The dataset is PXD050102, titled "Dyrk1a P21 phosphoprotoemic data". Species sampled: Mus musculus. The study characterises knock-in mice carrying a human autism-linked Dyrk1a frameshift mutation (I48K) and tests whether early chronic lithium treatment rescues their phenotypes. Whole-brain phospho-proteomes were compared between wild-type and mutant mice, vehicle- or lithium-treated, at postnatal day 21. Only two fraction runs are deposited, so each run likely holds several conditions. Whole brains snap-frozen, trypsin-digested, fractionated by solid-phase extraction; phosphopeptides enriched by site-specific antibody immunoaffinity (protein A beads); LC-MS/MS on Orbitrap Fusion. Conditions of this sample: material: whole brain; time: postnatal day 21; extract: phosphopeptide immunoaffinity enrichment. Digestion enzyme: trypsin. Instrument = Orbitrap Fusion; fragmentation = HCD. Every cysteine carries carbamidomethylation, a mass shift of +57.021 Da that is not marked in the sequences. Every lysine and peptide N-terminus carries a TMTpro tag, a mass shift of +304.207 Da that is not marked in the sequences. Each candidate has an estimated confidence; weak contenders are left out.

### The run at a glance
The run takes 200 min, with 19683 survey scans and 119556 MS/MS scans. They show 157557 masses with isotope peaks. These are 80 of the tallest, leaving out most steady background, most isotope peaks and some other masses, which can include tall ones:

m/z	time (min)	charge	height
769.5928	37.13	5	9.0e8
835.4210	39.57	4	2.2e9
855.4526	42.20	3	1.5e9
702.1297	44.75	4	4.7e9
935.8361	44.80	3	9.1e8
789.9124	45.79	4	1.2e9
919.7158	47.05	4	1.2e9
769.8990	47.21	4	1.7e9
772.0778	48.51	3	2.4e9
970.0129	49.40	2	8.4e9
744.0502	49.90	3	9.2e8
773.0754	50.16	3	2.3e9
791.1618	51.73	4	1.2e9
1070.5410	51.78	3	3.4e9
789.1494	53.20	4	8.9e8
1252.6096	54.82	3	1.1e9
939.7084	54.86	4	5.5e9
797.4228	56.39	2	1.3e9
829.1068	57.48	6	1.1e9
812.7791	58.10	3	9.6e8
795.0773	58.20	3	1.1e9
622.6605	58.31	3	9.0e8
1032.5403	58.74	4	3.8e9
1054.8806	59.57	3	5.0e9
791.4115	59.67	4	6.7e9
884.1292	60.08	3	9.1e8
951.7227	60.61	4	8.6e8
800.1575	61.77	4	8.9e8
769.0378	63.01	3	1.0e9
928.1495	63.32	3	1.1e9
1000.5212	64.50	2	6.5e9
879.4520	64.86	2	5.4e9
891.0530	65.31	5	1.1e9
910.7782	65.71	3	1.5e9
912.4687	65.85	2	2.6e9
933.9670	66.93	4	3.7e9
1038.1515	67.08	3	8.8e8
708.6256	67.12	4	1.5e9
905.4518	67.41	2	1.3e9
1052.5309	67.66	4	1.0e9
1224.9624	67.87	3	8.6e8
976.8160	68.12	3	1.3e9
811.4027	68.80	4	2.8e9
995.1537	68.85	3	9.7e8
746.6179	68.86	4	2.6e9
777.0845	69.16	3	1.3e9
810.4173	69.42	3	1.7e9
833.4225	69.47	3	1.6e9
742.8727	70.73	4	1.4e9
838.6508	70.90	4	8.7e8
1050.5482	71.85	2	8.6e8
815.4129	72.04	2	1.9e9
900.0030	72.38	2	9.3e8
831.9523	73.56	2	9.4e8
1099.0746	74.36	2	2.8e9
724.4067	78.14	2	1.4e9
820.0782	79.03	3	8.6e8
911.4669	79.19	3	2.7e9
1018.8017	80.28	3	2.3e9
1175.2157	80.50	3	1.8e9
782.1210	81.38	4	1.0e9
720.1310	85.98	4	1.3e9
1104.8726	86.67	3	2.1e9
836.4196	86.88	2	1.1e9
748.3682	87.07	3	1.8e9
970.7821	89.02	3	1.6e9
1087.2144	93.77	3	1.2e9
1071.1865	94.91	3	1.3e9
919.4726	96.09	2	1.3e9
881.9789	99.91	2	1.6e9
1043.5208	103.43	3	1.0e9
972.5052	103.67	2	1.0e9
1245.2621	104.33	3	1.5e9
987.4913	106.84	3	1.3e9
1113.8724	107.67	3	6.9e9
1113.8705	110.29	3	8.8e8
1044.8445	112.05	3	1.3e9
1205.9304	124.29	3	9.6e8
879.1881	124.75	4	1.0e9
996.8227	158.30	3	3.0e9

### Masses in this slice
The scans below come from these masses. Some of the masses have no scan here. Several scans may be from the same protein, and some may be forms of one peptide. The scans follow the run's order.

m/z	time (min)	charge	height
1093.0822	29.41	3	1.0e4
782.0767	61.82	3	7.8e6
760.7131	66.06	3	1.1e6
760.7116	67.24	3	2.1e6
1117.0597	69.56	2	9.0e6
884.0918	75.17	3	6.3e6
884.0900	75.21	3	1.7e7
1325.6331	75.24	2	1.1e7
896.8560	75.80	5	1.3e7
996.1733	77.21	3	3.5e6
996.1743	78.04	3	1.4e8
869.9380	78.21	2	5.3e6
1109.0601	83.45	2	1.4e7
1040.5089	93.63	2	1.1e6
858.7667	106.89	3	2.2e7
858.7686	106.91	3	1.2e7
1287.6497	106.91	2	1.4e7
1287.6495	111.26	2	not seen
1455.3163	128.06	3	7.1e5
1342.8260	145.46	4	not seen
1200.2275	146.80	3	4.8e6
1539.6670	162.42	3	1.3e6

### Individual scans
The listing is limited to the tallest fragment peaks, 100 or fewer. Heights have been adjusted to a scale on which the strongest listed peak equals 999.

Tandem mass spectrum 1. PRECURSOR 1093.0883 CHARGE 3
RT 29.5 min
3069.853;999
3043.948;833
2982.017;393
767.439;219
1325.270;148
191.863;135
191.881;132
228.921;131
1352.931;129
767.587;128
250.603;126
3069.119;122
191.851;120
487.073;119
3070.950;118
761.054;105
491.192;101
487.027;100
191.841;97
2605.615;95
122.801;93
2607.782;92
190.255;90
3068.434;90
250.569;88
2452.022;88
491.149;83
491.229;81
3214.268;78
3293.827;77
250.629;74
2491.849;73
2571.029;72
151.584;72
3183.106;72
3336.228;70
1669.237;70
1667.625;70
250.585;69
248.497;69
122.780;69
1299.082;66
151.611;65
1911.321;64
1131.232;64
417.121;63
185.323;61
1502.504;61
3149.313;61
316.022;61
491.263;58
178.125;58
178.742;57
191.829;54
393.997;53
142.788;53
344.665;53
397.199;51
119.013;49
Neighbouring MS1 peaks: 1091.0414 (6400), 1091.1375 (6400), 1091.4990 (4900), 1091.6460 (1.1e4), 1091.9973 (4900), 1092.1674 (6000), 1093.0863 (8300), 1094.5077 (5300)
Proposed sequence: unassigned

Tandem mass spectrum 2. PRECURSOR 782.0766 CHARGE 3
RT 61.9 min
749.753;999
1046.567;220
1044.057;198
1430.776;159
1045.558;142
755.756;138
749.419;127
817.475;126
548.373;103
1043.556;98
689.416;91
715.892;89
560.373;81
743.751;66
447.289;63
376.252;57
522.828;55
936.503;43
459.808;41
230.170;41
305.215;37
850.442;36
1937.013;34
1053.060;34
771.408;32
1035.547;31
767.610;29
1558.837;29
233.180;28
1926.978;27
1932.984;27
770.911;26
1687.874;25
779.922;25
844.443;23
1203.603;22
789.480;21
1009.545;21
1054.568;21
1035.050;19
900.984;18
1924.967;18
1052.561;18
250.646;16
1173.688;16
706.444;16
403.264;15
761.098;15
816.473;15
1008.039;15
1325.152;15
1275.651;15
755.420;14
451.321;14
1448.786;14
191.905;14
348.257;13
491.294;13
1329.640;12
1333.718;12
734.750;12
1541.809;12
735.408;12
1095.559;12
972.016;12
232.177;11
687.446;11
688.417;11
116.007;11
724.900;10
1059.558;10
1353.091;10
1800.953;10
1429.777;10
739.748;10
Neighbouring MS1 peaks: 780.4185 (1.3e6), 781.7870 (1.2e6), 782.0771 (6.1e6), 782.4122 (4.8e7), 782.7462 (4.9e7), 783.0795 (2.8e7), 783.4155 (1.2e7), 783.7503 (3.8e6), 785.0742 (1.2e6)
Proposed sequence: unassigned

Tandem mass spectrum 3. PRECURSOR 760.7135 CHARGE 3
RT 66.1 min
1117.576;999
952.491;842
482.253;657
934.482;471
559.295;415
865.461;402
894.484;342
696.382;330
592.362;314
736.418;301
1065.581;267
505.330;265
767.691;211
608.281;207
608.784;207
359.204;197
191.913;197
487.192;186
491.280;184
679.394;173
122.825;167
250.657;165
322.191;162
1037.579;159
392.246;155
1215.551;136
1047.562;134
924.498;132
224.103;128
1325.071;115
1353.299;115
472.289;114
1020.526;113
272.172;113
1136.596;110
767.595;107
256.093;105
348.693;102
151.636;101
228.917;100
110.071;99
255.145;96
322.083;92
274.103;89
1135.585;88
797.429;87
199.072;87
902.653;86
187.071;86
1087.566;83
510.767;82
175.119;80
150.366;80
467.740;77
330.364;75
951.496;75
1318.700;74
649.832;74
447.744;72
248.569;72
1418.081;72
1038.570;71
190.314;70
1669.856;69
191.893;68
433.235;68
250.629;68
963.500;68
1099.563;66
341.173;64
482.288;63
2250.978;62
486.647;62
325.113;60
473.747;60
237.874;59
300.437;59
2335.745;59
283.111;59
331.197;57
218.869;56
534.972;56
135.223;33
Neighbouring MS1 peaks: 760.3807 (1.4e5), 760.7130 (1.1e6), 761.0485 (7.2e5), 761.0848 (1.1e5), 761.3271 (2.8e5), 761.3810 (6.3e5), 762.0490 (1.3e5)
Proposed sequence: SLSSGESLPGS[Phospho]PTHSLSPR (0.99)
Ions assigned:
175.119: y1
272.172: y2
359.204: y3
472.289: y4
696.382: y6
348.693: y6^2
797.429: y7
894.484: y8
447.744: y8^2
1215.551: y11
608.281: y11^2
392.246: b1
505.330: b2
592.362: b3
679.394: b4
736.418: b5
865.461: b6
952.491: b7
1065.581: b8
255.145: y2-17
963.500: y9-98
482.253: y9-98^2
1020.526: y10-98
510.767: y10-98^2
1117.576: y11-98
559.295: y11-98^2
934.482: b7-18
1047.562: b8-18
924.498: a7
1037.579: a8
187.071: internal-GE
256.093: internal-SGE-18
274.103: internal-SGE
322.083: internal-PGS[Phospho]
110.071: Imm-H
608.784: y11^2+i

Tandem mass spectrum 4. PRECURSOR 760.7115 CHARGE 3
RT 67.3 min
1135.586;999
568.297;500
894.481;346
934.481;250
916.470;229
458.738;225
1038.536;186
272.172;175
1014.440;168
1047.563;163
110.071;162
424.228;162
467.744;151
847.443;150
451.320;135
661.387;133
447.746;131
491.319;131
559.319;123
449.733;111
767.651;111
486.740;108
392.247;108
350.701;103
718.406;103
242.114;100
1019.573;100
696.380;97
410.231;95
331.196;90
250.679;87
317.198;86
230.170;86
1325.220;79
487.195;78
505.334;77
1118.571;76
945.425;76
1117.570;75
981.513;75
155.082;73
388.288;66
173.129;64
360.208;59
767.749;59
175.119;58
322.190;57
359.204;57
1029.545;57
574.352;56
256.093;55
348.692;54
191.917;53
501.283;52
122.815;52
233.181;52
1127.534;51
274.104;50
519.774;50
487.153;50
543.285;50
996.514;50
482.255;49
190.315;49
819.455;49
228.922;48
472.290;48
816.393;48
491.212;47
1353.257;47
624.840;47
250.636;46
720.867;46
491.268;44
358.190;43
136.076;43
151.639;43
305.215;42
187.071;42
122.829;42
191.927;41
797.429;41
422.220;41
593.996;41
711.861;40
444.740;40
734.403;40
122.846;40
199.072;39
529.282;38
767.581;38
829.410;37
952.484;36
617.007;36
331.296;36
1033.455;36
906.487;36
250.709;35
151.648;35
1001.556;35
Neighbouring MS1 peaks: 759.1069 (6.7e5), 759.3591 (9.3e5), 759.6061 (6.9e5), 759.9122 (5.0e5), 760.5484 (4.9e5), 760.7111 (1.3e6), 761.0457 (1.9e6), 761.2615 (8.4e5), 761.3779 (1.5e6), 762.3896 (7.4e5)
Same precursor as scan 3. A modification may sit on another residue here, which would move the fragments between the two sites. Recurring here: that scan's y2, y3, y4, y6, y6^2, y7, y8 and y8^2.
Proposed sequence: SLS[Phospho]SGESLPGSPTHSLSPR (0.70); else SLSS[Phospho]GESLPGSPTHSLSPR (0.25)
These differ only in where the modification sits.
Ions assigned under the best match:
175.119: y1
272.172: y2
359.204: y3
472.290: y4
559.319: y5
696.380: y6
348.692: y6^2
797.429: y7
894.481: y8
447.746: y8^2
981.513: y9
491.268: y9^2
1038.536: y10
519.774: y10^2
1135.586: y11
568.297: y11^2
624.840: y12^2
392.247: b1
505.334: b2
816.393: b5
945.425: b6
482.255: y9-18^2
1117.570: y11-18
1118.571: y11-17
574.352: b3-98
661.387: b4-98
718.406: b5-98
847.443: b6-98
934.481: b7-98
1014.440: b7-18
1047.563: b8-98
1127.534: b8-18
155.082: internal-PG
187.071: internal-GE
242.114: internal-PGS
256.093: internal-SGE-18
274.104: internal-SGE
110.071: Imm-H
305.215: tag ion

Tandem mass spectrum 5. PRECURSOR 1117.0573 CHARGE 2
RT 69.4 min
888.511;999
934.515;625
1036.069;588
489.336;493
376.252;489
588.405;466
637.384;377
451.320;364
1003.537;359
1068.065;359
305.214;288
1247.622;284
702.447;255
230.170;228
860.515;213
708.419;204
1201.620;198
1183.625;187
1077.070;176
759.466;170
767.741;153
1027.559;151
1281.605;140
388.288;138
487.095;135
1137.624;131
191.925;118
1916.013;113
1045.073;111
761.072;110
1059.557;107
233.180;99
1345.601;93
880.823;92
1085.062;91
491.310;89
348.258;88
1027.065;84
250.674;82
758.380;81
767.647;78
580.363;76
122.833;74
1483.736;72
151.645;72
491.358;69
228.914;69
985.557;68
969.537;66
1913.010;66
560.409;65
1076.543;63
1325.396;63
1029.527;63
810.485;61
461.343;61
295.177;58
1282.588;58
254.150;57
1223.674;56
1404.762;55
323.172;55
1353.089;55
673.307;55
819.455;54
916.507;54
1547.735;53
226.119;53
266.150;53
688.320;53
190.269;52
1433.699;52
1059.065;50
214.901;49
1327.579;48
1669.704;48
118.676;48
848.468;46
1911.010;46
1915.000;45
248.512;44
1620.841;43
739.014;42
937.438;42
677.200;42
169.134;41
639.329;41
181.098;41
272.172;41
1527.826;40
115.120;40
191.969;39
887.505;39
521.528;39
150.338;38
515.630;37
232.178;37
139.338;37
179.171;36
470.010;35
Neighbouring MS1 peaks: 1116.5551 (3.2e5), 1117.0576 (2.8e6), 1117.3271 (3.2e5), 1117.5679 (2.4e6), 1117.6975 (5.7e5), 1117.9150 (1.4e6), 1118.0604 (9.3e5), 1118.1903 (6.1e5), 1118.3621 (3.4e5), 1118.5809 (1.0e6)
Proposed sequence: ALVNGEPM[Oxidation]S[Phospho]PEAGEK (0.99)
Ions assigned:
451.320: y1
580.363: y2
637.384: y3
708.419: y4
934.515: y6
1345.601: y9
673.307: y9^2
376.252: b1
489.336: b2
588.405: b3
702.447: b4
759.466: b5
888.511: b6
985.557: b7
819.455: y5-18
916.507: y6-18
1003.537: y7-98
1247.622: y9-98
1281.605: y9-64
1433.699: y11-98
1547.735: y12-98
1201.620: b9-98
348.258: a1
461.343: a2
560.409: a3
860.515: a6
1068.065: parent-98^2
1085.062: parent-64^2
305.214: tag ion

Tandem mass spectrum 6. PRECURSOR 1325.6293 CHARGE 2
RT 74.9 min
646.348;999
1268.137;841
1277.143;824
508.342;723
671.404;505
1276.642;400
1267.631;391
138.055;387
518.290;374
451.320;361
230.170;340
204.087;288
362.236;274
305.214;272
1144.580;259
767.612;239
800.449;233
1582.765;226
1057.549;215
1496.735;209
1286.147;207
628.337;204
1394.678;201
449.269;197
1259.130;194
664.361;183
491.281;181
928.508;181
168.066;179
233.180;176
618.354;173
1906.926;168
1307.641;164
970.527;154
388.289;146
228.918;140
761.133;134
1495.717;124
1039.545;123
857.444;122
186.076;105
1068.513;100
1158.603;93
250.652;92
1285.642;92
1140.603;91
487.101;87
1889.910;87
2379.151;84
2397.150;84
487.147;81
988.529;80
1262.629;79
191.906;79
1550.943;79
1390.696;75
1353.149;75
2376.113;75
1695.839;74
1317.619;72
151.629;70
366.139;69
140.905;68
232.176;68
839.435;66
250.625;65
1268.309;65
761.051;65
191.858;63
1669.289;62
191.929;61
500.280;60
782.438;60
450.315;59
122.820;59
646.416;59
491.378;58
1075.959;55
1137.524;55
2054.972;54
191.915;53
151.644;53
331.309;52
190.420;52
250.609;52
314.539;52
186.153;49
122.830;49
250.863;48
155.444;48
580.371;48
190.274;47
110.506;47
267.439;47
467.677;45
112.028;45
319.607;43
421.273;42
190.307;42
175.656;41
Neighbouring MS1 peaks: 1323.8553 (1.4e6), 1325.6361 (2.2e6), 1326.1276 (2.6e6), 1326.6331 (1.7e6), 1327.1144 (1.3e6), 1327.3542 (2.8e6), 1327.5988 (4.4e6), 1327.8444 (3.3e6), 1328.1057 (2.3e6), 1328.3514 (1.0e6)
Proposed sequence: GSS[Phospho]QPNLSTSYSEQEYGK (0.99)
Ions assigned:
451.320: y1
508.342: y2
671.404: y3
800.449: y4
928.508: y5
1057.549: y6
1144.580: y7
1307.641: y8
1394.678: y9
1495.717: y10
1582.765: y11
1695.839: y12
1906.926: y14
362.236: b1
449.269: b2
1068.513: b7
782.438: y4-18
1039.545: y6-18
1889.910: y14-17
518.290: b3-98
646.348: b4-98
857.444: b6-98
970.527: b7-98
1137.524: b8-18
1158.603: b9-98
421.273: a2
1276.642: parent-98^2
305.214: tag ion
1277.143: parent-98^2+i

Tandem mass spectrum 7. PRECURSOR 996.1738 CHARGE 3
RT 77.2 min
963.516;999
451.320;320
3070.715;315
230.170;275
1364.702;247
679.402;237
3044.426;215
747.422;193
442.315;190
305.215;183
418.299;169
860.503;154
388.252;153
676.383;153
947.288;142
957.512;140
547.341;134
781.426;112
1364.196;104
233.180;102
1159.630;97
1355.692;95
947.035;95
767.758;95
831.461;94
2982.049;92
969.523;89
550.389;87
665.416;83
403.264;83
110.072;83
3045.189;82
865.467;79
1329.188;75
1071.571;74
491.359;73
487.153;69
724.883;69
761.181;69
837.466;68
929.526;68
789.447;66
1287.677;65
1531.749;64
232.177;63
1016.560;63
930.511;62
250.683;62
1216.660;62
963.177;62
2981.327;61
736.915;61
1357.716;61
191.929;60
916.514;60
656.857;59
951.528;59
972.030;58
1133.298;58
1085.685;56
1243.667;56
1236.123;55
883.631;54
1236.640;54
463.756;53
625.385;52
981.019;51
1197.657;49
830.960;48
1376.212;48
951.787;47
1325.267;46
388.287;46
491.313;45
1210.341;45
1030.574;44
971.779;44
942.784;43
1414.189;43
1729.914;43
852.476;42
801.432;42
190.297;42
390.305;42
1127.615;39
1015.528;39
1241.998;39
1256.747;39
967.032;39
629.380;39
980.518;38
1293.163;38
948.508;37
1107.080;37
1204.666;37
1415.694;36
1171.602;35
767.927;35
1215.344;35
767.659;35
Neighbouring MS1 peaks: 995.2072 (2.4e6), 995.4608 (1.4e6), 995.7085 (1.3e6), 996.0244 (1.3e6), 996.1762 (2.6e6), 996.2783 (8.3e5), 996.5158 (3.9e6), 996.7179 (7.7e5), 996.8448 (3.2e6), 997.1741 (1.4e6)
Proposed sequence: LEEALS[Phospho]TEGAEDTGNSDKK (0.80); else LEEALST[Phospho]EGAEDTGNSDKK (0.15)
These differ only in where the modification sits.
Ions assigned under the best match:
451.320: y1
883.631: y2
442.315: y2^2
1085.685: y4
1256.747: y6
679.402: y7^2
736.915: y8^2
801.432: y9^2
1729.914: y11
865.467: y11^2
980.518: y13^2
418.299: b1
547.341: b2
676.383: b3
747.422: b4
860.503: b5
491.313: y3-17^2
1071.571: y15-98^2
1107.080: y16-98^2
1171.602: y17-98^2
1236.123: y18-98^2
929.526: b6-98
1030.574: b7-98
1159.630: b8-98
1287.677: b10-98
1531.749: b12-98
390.305: a1
963.516: parent-98^3
305.215: tag ion
981.019: y13^2+i

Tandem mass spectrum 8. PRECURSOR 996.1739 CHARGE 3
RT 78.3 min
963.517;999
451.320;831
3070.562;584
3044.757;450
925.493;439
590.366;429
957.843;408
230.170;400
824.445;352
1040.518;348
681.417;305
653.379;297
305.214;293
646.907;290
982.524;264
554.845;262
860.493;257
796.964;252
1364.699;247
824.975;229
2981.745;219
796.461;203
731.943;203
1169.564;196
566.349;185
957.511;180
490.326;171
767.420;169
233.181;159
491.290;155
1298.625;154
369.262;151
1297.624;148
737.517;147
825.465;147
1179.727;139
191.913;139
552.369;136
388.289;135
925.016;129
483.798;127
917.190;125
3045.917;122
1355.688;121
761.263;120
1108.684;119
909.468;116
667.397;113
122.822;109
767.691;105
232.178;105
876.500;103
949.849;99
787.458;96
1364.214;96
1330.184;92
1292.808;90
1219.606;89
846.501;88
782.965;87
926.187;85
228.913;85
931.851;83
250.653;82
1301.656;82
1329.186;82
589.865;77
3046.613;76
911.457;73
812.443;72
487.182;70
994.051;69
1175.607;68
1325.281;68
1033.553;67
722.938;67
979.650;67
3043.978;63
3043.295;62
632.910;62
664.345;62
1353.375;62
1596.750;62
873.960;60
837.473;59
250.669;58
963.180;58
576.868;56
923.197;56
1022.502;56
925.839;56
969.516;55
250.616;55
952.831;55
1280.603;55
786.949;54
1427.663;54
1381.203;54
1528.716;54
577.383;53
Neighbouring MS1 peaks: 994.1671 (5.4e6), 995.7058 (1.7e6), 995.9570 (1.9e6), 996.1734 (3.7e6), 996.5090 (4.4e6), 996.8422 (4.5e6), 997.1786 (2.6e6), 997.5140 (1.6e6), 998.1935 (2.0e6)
Proposed sequence: KLEEALS[Phospho]TEGAEDTGNSDK (0.95)
Ions assigned:
451.320: y1
566.349: y2
653.379: y3
767.420: y4
824.445: y5
925.493: y6
1040.518: y7
1169.564: y8
1297.624: y10
737.517: b1
369.262: b1^2
979.650: b3
490.326: b3^2
1108.684: b4
554.845: b4^2
1179.727: b5
590.366: b5^2
1292.808: b6
646.907: b6^2
873.960: b10^2
1022.502: y7-18
1280.603: y10-17
1596.750: y13-98
681.417: b7-98^2
731.943: b8-98^2
796.461: b9-98^2
824.975: b10-98^2
860.493: b11-98^2
925.016: b12-98^2
982.524: b13-98^2
1219.606: b18-98^2
963.517: parent-98^3
305.214: tag ion
796.964: b9-98^2+i
1298.625: y10+i

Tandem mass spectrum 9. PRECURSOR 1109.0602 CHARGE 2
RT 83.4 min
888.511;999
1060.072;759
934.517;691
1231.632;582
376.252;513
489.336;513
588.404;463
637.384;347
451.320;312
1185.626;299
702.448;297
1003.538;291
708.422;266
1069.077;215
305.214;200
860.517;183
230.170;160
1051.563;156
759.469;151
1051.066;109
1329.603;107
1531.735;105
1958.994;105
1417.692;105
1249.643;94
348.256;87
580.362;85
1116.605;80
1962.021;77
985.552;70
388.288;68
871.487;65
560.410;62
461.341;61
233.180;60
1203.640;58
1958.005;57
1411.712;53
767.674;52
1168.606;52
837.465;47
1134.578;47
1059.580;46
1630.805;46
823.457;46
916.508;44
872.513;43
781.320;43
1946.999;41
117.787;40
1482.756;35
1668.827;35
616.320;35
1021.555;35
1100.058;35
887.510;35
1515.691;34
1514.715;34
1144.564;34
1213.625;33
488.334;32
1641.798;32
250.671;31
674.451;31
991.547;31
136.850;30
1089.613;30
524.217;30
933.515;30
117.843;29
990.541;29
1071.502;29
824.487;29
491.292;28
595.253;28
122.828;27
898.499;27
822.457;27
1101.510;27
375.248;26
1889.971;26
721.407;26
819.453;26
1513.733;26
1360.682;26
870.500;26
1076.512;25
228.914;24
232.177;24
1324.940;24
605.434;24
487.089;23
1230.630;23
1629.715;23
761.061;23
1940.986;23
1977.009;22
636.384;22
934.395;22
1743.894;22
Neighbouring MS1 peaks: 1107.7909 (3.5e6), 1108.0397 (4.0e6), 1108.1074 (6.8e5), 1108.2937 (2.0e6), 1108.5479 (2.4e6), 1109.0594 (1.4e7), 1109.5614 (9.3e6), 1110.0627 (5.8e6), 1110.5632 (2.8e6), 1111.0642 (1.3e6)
Relative to scan 5, this peptide measures about 15.99 Da lighter. The peaks in common include that scan's b4, b5, b6, y1, y2, y3, y4 and y6. Moved by the same mass: scan 5's y9 to 1329.603.
Proposed sequence: ALVNGEPMS[Phospho]PEAGEK (0.99)
Ions assigned:
451.320: y1
580.362: y2
637.384: y3
708.422: y4
837.465: y5
934.517: y6
1101.510: y7
1329.603: y9
1629.715: y12
376.252: b1
489.336: b2
588.404: b3
702.448: b4
759.469: b5
888.511: b6
1116.605: b8
819.453: y5-18
916.508: y6-18
1003.538: y7-98
1134.578: y8-98
1231.632: y9-98
616.320: y9-98^2
1360.682: y10-98
1417.692: y11-98
1531.735: y12-98
1630.805: y13-98
1743.894: y14-98
870.500: b6-18
871.487: b6-17
1185.626: b9-98
1411.712: b11-98
1482.756: b12-98
1668.827: b14-98
348.256: a1
461.341: a2
560.410: a3
674.451: a4
860.517: a6
1060.072: parent-98^2
1100.058: parent-18^2
305.214: tag ion

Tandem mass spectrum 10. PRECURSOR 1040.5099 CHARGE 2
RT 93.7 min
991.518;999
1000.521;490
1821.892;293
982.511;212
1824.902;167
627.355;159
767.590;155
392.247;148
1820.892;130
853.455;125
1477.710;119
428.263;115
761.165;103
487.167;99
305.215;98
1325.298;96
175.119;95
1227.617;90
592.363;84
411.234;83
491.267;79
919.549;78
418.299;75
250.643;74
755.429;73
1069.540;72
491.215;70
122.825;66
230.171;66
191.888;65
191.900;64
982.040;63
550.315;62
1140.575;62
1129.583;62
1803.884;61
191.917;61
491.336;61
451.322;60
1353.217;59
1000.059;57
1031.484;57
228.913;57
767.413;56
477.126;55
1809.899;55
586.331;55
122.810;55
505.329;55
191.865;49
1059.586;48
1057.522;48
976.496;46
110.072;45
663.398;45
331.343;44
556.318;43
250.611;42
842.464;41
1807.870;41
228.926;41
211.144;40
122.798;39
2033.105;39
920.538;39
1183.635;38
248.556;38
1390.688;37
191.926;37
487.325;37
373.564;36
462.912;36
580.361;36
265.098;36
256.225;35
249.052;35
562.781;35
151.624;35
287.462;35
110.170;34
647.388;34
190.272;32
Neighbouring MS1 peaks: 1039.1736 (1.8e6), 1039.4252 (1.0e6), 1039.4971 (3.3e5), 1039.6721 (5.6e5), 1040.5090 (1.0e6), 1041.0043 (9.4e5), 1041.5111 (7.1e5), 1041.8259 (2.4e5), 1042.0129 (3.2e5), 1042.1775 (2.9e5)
Proposed sequence: SLSYSAS[Phospho]FPEAQPGVR (0.99)
Ions assigned:
175.119: y1
428.263: y4
556.318: y5
627.355: y6
853.455: y8
1000.521: y9
392.247: b1
505.329: b2
592.363: b3
755.429: b4
842.464: b5
411.234: y4-17
1069.540: y10-98
1140.575: y11-98
1227.617: y12-98
1390.688: y13-98
1477.710: y14-98
487.325: b2-18
982.511: b7-98
1129.583: b8-98
991.518: parent-98^2
305.215: tag ion

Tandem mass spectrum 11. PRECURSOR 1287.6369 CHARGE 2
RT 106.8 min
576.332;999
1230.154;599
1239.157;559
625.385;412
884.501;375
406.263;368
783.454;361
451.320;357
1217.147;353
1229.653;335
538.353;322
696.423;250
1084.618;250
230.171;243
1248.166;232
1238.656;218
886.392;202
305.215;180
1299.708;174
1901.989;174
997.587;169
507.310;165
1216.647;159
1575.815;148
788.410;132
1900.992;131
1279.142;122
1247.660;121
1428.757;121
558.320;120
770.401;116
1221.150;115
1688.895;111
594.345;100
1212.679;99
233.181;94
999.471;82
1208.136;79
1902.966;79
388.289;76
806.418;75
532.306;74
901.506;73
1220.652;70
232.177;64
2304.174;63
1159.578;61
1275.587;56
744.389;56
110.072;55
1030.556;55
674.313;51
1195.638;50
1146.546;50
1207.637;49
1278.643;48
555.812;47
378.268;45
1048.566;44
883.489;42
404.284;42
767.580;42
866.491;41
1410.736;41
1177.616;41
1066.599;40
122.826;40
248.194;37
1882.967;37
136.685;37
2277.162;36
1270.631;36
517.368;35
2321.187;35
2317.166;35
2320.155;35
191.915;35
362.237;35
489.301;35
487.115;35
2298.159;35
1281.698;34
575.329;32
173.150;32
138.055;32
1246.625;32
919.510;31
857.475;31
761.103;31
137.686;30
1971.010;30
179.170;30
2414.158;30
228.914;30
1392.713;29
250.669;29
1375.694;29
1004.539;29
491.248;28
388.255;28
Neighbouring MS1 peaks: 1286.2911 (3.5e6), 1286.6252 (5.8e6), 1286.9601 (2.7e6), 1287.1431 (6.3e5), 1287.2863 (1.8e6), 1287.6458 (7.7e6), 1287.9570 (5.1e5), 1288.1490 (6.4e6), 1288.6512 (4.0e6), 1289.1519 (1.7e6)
Proposed sequence: TTS[Phospho]PDLFESQSLTSASSK (0.99)
Ions assigned:
451.320: y1
538.353: y2
625.385: y3
696.423: y4
783.454: y5
884.501: y6
997.587: y7
1084.618: y8
1212.679: y9
1299.708: y10
1428.757: y11
1575.815: y12
788.410: y12^2
1688.895: y13
1900.992: y15
406.263: b1
507.310: b2
674.313: b3
886.392: b5
999.471: b6
1146.546: b7
1275.587: b8
866.491: y6-18
1066.599: y8-18
1195.638: y9-17
1281.698: y10-18
1410.736: y11-18
1882.967: y15-18
489.301: b2-18
576.332: b3-98
901.506: b6-98
1048.566: b7-98
1177.616: b8-98
1392.713: b10-98
378.268: a1
1238.656: parent-98^2
1278.643: parent-18^2
1279.142: parent-17^2
305.215: tag ion
1239.157: parent-98^2+i
1901.989: y15+i

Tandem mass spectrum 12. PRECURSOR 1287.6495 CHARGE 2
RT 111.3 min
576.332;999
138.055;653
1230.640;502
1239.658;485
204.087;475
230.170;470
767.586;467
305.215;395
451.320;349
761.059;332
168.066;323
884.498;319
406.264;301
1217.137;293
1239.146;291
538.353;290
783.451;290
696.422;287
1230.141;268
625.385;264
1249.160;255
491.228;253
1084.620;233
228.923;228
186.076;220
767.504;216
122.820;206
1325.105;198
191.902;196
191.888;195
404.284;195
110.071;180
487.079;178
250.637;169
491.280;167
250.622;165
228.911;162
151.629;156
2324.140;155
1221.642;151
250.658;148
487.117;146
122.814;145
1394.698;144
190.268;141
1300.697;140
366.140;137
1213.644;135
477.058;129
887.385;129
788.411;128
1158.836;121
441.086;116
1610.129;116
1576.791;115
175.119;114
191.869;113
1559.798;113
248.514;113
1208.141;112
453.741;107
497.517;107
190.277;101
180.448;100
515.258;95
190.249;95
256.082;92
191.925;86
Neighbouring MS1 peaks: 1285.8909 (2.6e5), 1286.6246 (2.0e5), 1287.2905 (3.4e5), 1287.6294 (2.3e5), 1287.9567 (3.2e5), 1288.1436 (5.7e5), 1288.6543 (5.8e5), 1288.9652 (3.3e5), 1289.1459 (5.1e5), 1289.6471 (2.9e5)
Same precursor as scan 11, but 5 min later. Shared peaks include that scan's y1, y2, y3, y4, y5, y6, y8 and y12^2.
Proposed sequence: TTS[Phospho]PDLFESQSLTSASSK (0.70); else TTSPDLFES[Phospho]QSLTSASSK (0.20); else TT[Phospho]SPDLFESQSLTSASSK (0.05)
These differ only in where the modification sits.
Ions assigned under the best match:
451.320: y1
538.353: y2
625.385: y3
696.422: y4
783.451: y5
884.498: y6
1084.620: y8
788.411: y12^2
406.264: b1
576.332: b3-98
305.215: tag ion

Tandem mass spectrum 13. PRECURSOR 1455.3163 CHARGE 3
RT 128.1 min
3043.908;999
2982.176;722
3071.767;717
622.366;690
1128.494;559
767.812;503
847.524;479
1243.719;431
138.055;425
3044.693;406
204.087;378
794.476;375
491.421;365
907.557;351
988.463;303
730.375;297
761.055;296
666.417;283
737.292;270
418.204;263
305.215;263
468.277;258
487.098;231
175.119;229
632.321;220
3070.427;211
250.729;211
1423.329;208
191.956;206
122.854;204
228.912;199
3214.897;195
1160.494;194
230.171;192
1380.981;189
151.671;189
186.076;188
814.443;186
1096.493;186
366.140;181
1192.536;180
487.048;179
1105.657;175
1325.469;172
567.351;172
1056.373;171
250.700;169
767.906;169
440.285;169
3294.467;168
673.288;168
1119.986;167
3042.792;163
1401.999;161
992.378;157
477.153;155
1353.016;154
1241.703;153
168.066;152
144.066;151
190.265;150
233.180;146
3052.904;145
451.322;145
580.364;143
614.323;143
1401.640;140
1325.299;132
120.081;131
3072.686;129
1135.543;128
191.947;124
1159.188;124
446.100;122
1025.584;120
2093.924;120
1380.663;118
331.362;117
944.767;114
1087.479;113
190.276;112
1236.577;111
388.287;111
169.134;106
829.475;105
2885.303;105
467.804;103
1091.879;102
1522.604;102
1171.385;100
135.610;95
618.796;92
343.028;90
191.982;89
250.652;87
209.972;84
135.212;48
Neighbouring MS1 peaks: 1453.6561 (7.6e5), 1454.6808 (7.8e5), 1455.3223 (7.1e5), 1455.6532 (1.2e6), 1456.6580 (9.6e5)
Proposed sequence: YFDEEFTAQTITIT[Phospho]PPEKYDDDGM[Oxidation]DGM[Oxidation]DNER (0.45); else YFDEEFTAQT[Phospho]ITITPPEKYDDDGM[Oxidation]DGM[Oxidation]DNER (0.25); else YFDEEFTAQTIT[Phospho]ITPPEKYDDDGM[Oxidation]DGM[Oxidation]DNER (0.15)
These differ only in where the modification sits.
Ions assigned under the best match:
175.119: y1
418.204: y3
737.292: y6
1056.373: y9
1171.385: y10
1160.494: y17^2
468.277: b1
730.375: b3
988.463: b5
1135.543: b6
1236.577: b7
673.288: y6-64
992.378: y9-64
1128.494: y17-64^2
440.285: a1
120.081: Imm-F
305.215: tag ion

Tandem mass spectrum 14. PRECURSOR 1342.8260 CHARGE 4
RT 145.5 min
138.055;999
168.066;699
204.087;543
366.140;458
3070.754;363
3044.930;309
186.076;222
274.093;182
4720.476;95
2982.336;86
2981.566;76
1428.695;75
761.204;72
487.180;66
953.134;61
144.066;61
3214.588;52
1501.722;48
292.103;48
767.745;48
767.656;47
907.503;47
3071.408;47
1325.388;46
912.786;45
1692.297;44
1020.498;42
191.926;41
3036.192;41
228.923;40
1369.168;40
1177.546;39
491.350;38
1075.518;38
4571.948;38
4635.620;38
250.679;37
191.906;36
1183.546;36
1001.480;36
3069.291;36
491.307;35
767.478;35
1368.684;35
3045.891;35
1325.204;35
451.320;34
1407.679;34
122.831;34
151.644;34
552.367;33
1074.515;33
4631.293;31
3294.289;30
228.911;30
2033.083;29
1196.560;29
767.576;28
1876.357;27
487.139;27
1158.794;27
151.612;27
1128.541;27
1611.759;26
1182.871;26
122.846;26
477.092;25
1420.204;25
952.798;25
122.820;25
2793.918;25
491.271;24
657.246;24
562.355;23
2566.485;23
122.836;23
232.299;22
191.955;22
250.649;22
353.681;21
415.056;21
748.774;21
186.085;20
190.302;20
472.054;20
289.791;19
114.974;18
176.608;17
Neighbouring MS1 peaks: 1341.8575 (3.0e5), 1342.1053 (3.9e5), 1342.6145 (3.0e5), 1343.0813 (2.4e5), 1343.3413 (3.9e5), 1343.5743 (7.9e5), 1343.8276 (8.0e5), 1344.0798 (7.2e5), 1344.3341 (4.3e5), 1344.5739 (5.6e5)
Proposed sequence: no peptide assigned

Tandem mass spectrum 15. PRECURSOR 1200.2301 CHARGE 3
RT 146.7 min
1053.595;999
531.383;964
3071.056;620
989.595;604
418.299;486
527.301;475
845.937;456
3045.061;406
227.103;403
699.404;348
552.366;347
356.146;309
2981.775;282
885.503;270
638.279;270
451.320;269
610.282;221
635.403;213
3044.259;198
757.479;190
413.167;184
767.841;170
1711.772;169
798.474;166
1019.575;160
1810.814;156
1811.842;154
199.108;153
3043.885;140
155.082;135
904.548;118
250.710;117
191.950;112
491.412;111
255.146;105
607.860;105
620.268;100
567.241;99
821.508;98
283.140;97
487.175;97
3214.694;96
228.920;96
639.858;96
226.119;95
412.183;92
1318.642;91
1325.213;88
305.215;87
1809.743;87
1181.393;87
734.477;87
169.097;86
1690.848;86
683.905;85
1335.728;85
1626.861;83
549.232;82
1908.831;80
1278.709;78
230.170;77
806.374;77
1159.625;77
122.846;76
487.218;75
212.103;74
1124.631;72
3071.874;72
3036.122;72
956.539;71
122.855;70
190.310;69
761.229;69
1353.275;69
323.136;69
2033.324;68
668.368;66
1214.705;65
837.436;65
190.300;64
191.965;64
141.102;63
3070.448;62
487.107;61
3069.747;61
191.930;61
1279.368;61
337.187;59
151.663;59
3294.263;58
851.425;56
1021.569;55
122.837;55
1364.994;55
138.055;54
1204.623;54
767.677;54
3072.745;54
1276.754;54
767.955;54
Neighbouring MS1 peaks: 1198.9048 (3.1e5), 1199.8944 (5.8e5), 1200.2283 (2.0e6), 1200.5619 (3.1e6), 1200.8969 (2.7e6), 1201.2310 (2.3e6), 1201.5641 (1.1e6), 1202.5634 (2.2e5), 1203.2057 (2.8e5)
Proposed sequence: LLPEFDDS[Phospho]DYDDVPEEGPGAPASVM[Oxidation]TK (0.98)
Ions assigned:
451.320: y1
552.366: y2
699.404: y3
798.474: y4
885.503: y5
956.539: y6
1053.595: y7
527.301: y7^2
1124.631: y8
1278.709: y10
639.858: y10^2
1335.728: y11
668.368: y11^2
845.937: y14^2
418.299: b1
531.383: b2
757.479: b4
904.548: b5
1019.575: b6
1809.743: b12
635.403: y3-64
734.477: y4-64
821.508: y5-64
989.595: y7-64
1214.705: y10-64
607.860: y10-64^2
1626.861: y14-64
1318.642: b9-98
1711.772: b12-98
141.102: internal-AP-28
155.082: internal-GP
169.097: internal-AP
199.108: internal-PE-28
212.103: internal-GPG
226.119: internal-PGA
227.103: internal-PE
283.140: internal-GPGA
356.146: internal-PEE
413.167: internal-PEEG
567.241: internal-PEEGPG
305.215: tag ion

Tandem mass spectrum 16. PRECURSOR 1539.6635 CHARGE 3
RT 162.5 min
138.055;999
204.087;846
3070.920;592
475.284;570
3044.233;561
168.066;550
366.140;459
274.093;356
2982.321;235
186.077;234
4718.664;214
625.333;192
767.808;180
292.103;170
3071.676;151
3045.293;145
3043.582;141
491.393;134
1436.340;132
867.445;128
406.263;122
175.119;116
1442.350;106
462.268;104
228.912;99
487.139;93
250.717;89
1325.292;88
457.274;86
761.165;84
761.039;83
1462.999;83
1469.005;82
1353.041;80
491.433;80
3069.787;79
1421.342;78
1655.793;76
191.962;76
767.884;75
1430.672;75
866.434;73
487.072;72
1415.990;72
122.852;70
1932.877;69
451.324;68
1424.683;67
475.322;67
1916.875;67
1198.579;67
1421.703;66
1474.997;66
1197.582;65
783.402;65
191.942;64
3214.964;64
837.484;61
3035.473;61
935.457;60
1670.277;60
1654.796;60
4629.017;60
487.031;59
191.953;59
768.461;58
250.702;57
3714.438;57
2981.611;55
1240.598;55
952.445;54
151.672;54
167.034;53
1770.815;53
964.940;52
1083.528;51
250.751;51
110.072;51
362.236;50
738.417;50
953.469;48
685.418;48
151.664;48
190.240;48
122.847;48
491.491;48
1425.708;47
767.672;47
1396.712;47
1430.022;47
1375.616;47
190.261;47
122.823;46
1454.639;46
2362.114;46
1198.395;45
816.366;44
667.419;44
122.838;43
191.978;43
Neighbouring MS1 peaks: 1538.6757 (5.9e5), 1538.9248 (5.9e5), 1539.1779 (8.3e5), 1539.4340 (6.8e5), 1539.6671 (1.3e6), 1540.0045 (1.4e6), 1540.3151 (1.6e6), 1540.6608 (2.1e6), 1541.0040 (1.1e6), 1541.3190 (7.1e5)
Proposed sequence: no confident match

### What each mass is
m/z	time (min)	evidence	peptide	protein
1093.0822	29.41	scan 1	not assigned	-
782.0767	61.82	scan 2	not assigned	-
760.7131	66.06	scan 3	SLSSGESLPGS[Phospho]PTHSLSPR	Mast4
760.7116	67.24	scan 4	SLS[Phospho]SGESLPGSPTHSLSPR (site uncertain)	Mast4
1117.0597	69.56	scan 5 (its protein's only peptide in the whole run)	ALVNGEPM[Oxidation]S[Phospho]PEAGEK	Lmtk3 (rests on one peptide)
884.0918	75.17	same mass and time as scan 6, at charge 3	GSS[Phospho]QPNLSTSYSEQEYGK	Epn2
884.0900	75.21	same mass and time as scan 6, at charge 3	GSS[Phospho]QPNLSTSYSEQEYGK	Epn2
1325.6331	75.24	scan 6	GSS[Phospho]QPNLSTSYSEQEYGK	Epn2
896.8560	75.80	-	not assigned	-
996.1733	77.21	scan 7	LEEALS[Phospho]TEGAEDTGNSDKK (site uncertain)	Ppm1g
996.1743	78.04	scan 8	KLEEALS[Phospho]TEGAEDTGNSDK	Ppm1g
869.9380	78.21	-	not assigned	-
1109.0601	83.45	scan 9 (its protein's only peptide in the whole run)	ALVNGEPMS[Phospho]PEAGEK	Lmtk3 (rests on one peptide)
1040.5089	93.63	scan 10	SLSYSAS[Phospho]FPEAQPGVR	Mast4
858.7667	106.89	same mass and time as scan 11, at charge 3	TTS[Phospho]PDLFESQSLTSASSK	Epn2
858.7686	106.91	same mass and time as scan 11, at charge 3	TTS[Phospho]PDLFESQSLTSASSK	Epn2
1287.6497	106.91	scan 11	TTS[Phospho]PDLFESQSLTSASSK	Epn2
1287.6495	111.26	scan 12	TTS[Phospho]PDLFESQSLTSASSK (site uncertain)	Epn2
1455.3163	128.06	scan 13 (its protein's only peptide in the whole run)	YFDEEFTAQTITIT[Phospho]PPEKYDDDGM[Oxidation]DGM[Oxidation]DNER (site uncertain)	Akt3 (rests on one peptide)
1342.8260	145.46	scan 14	not assigned	-
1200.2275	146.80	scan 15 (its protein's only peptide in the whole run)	LLPEFDDS[Phospho]DYDDVPEEGPGAPASVM[Oxidation]TK	Arap1 (rests on one peptide)
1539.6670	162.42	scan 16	not assigned	-

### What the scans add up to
- Scans 3, 4 and 10: 2 peptides of Microtubule-associated serine/threonine-protein kinase 4 (Mast4, Q811L6). These scans cover residues 1288-1306 and 2455-2470 of its 2618 residues.
- Scans 6, 11 and 12: 2 peptides of MKIAA1065 protein (Epn2, Q69ZS5). These scans cover residues 189-206 and 504-521 of its 658 residues.
- Scans 7 and 8: 2 peptides of Protein phosphatase 1G (Ppm1g, Q61074). These scans cover residues 518-537 of its 542 residues.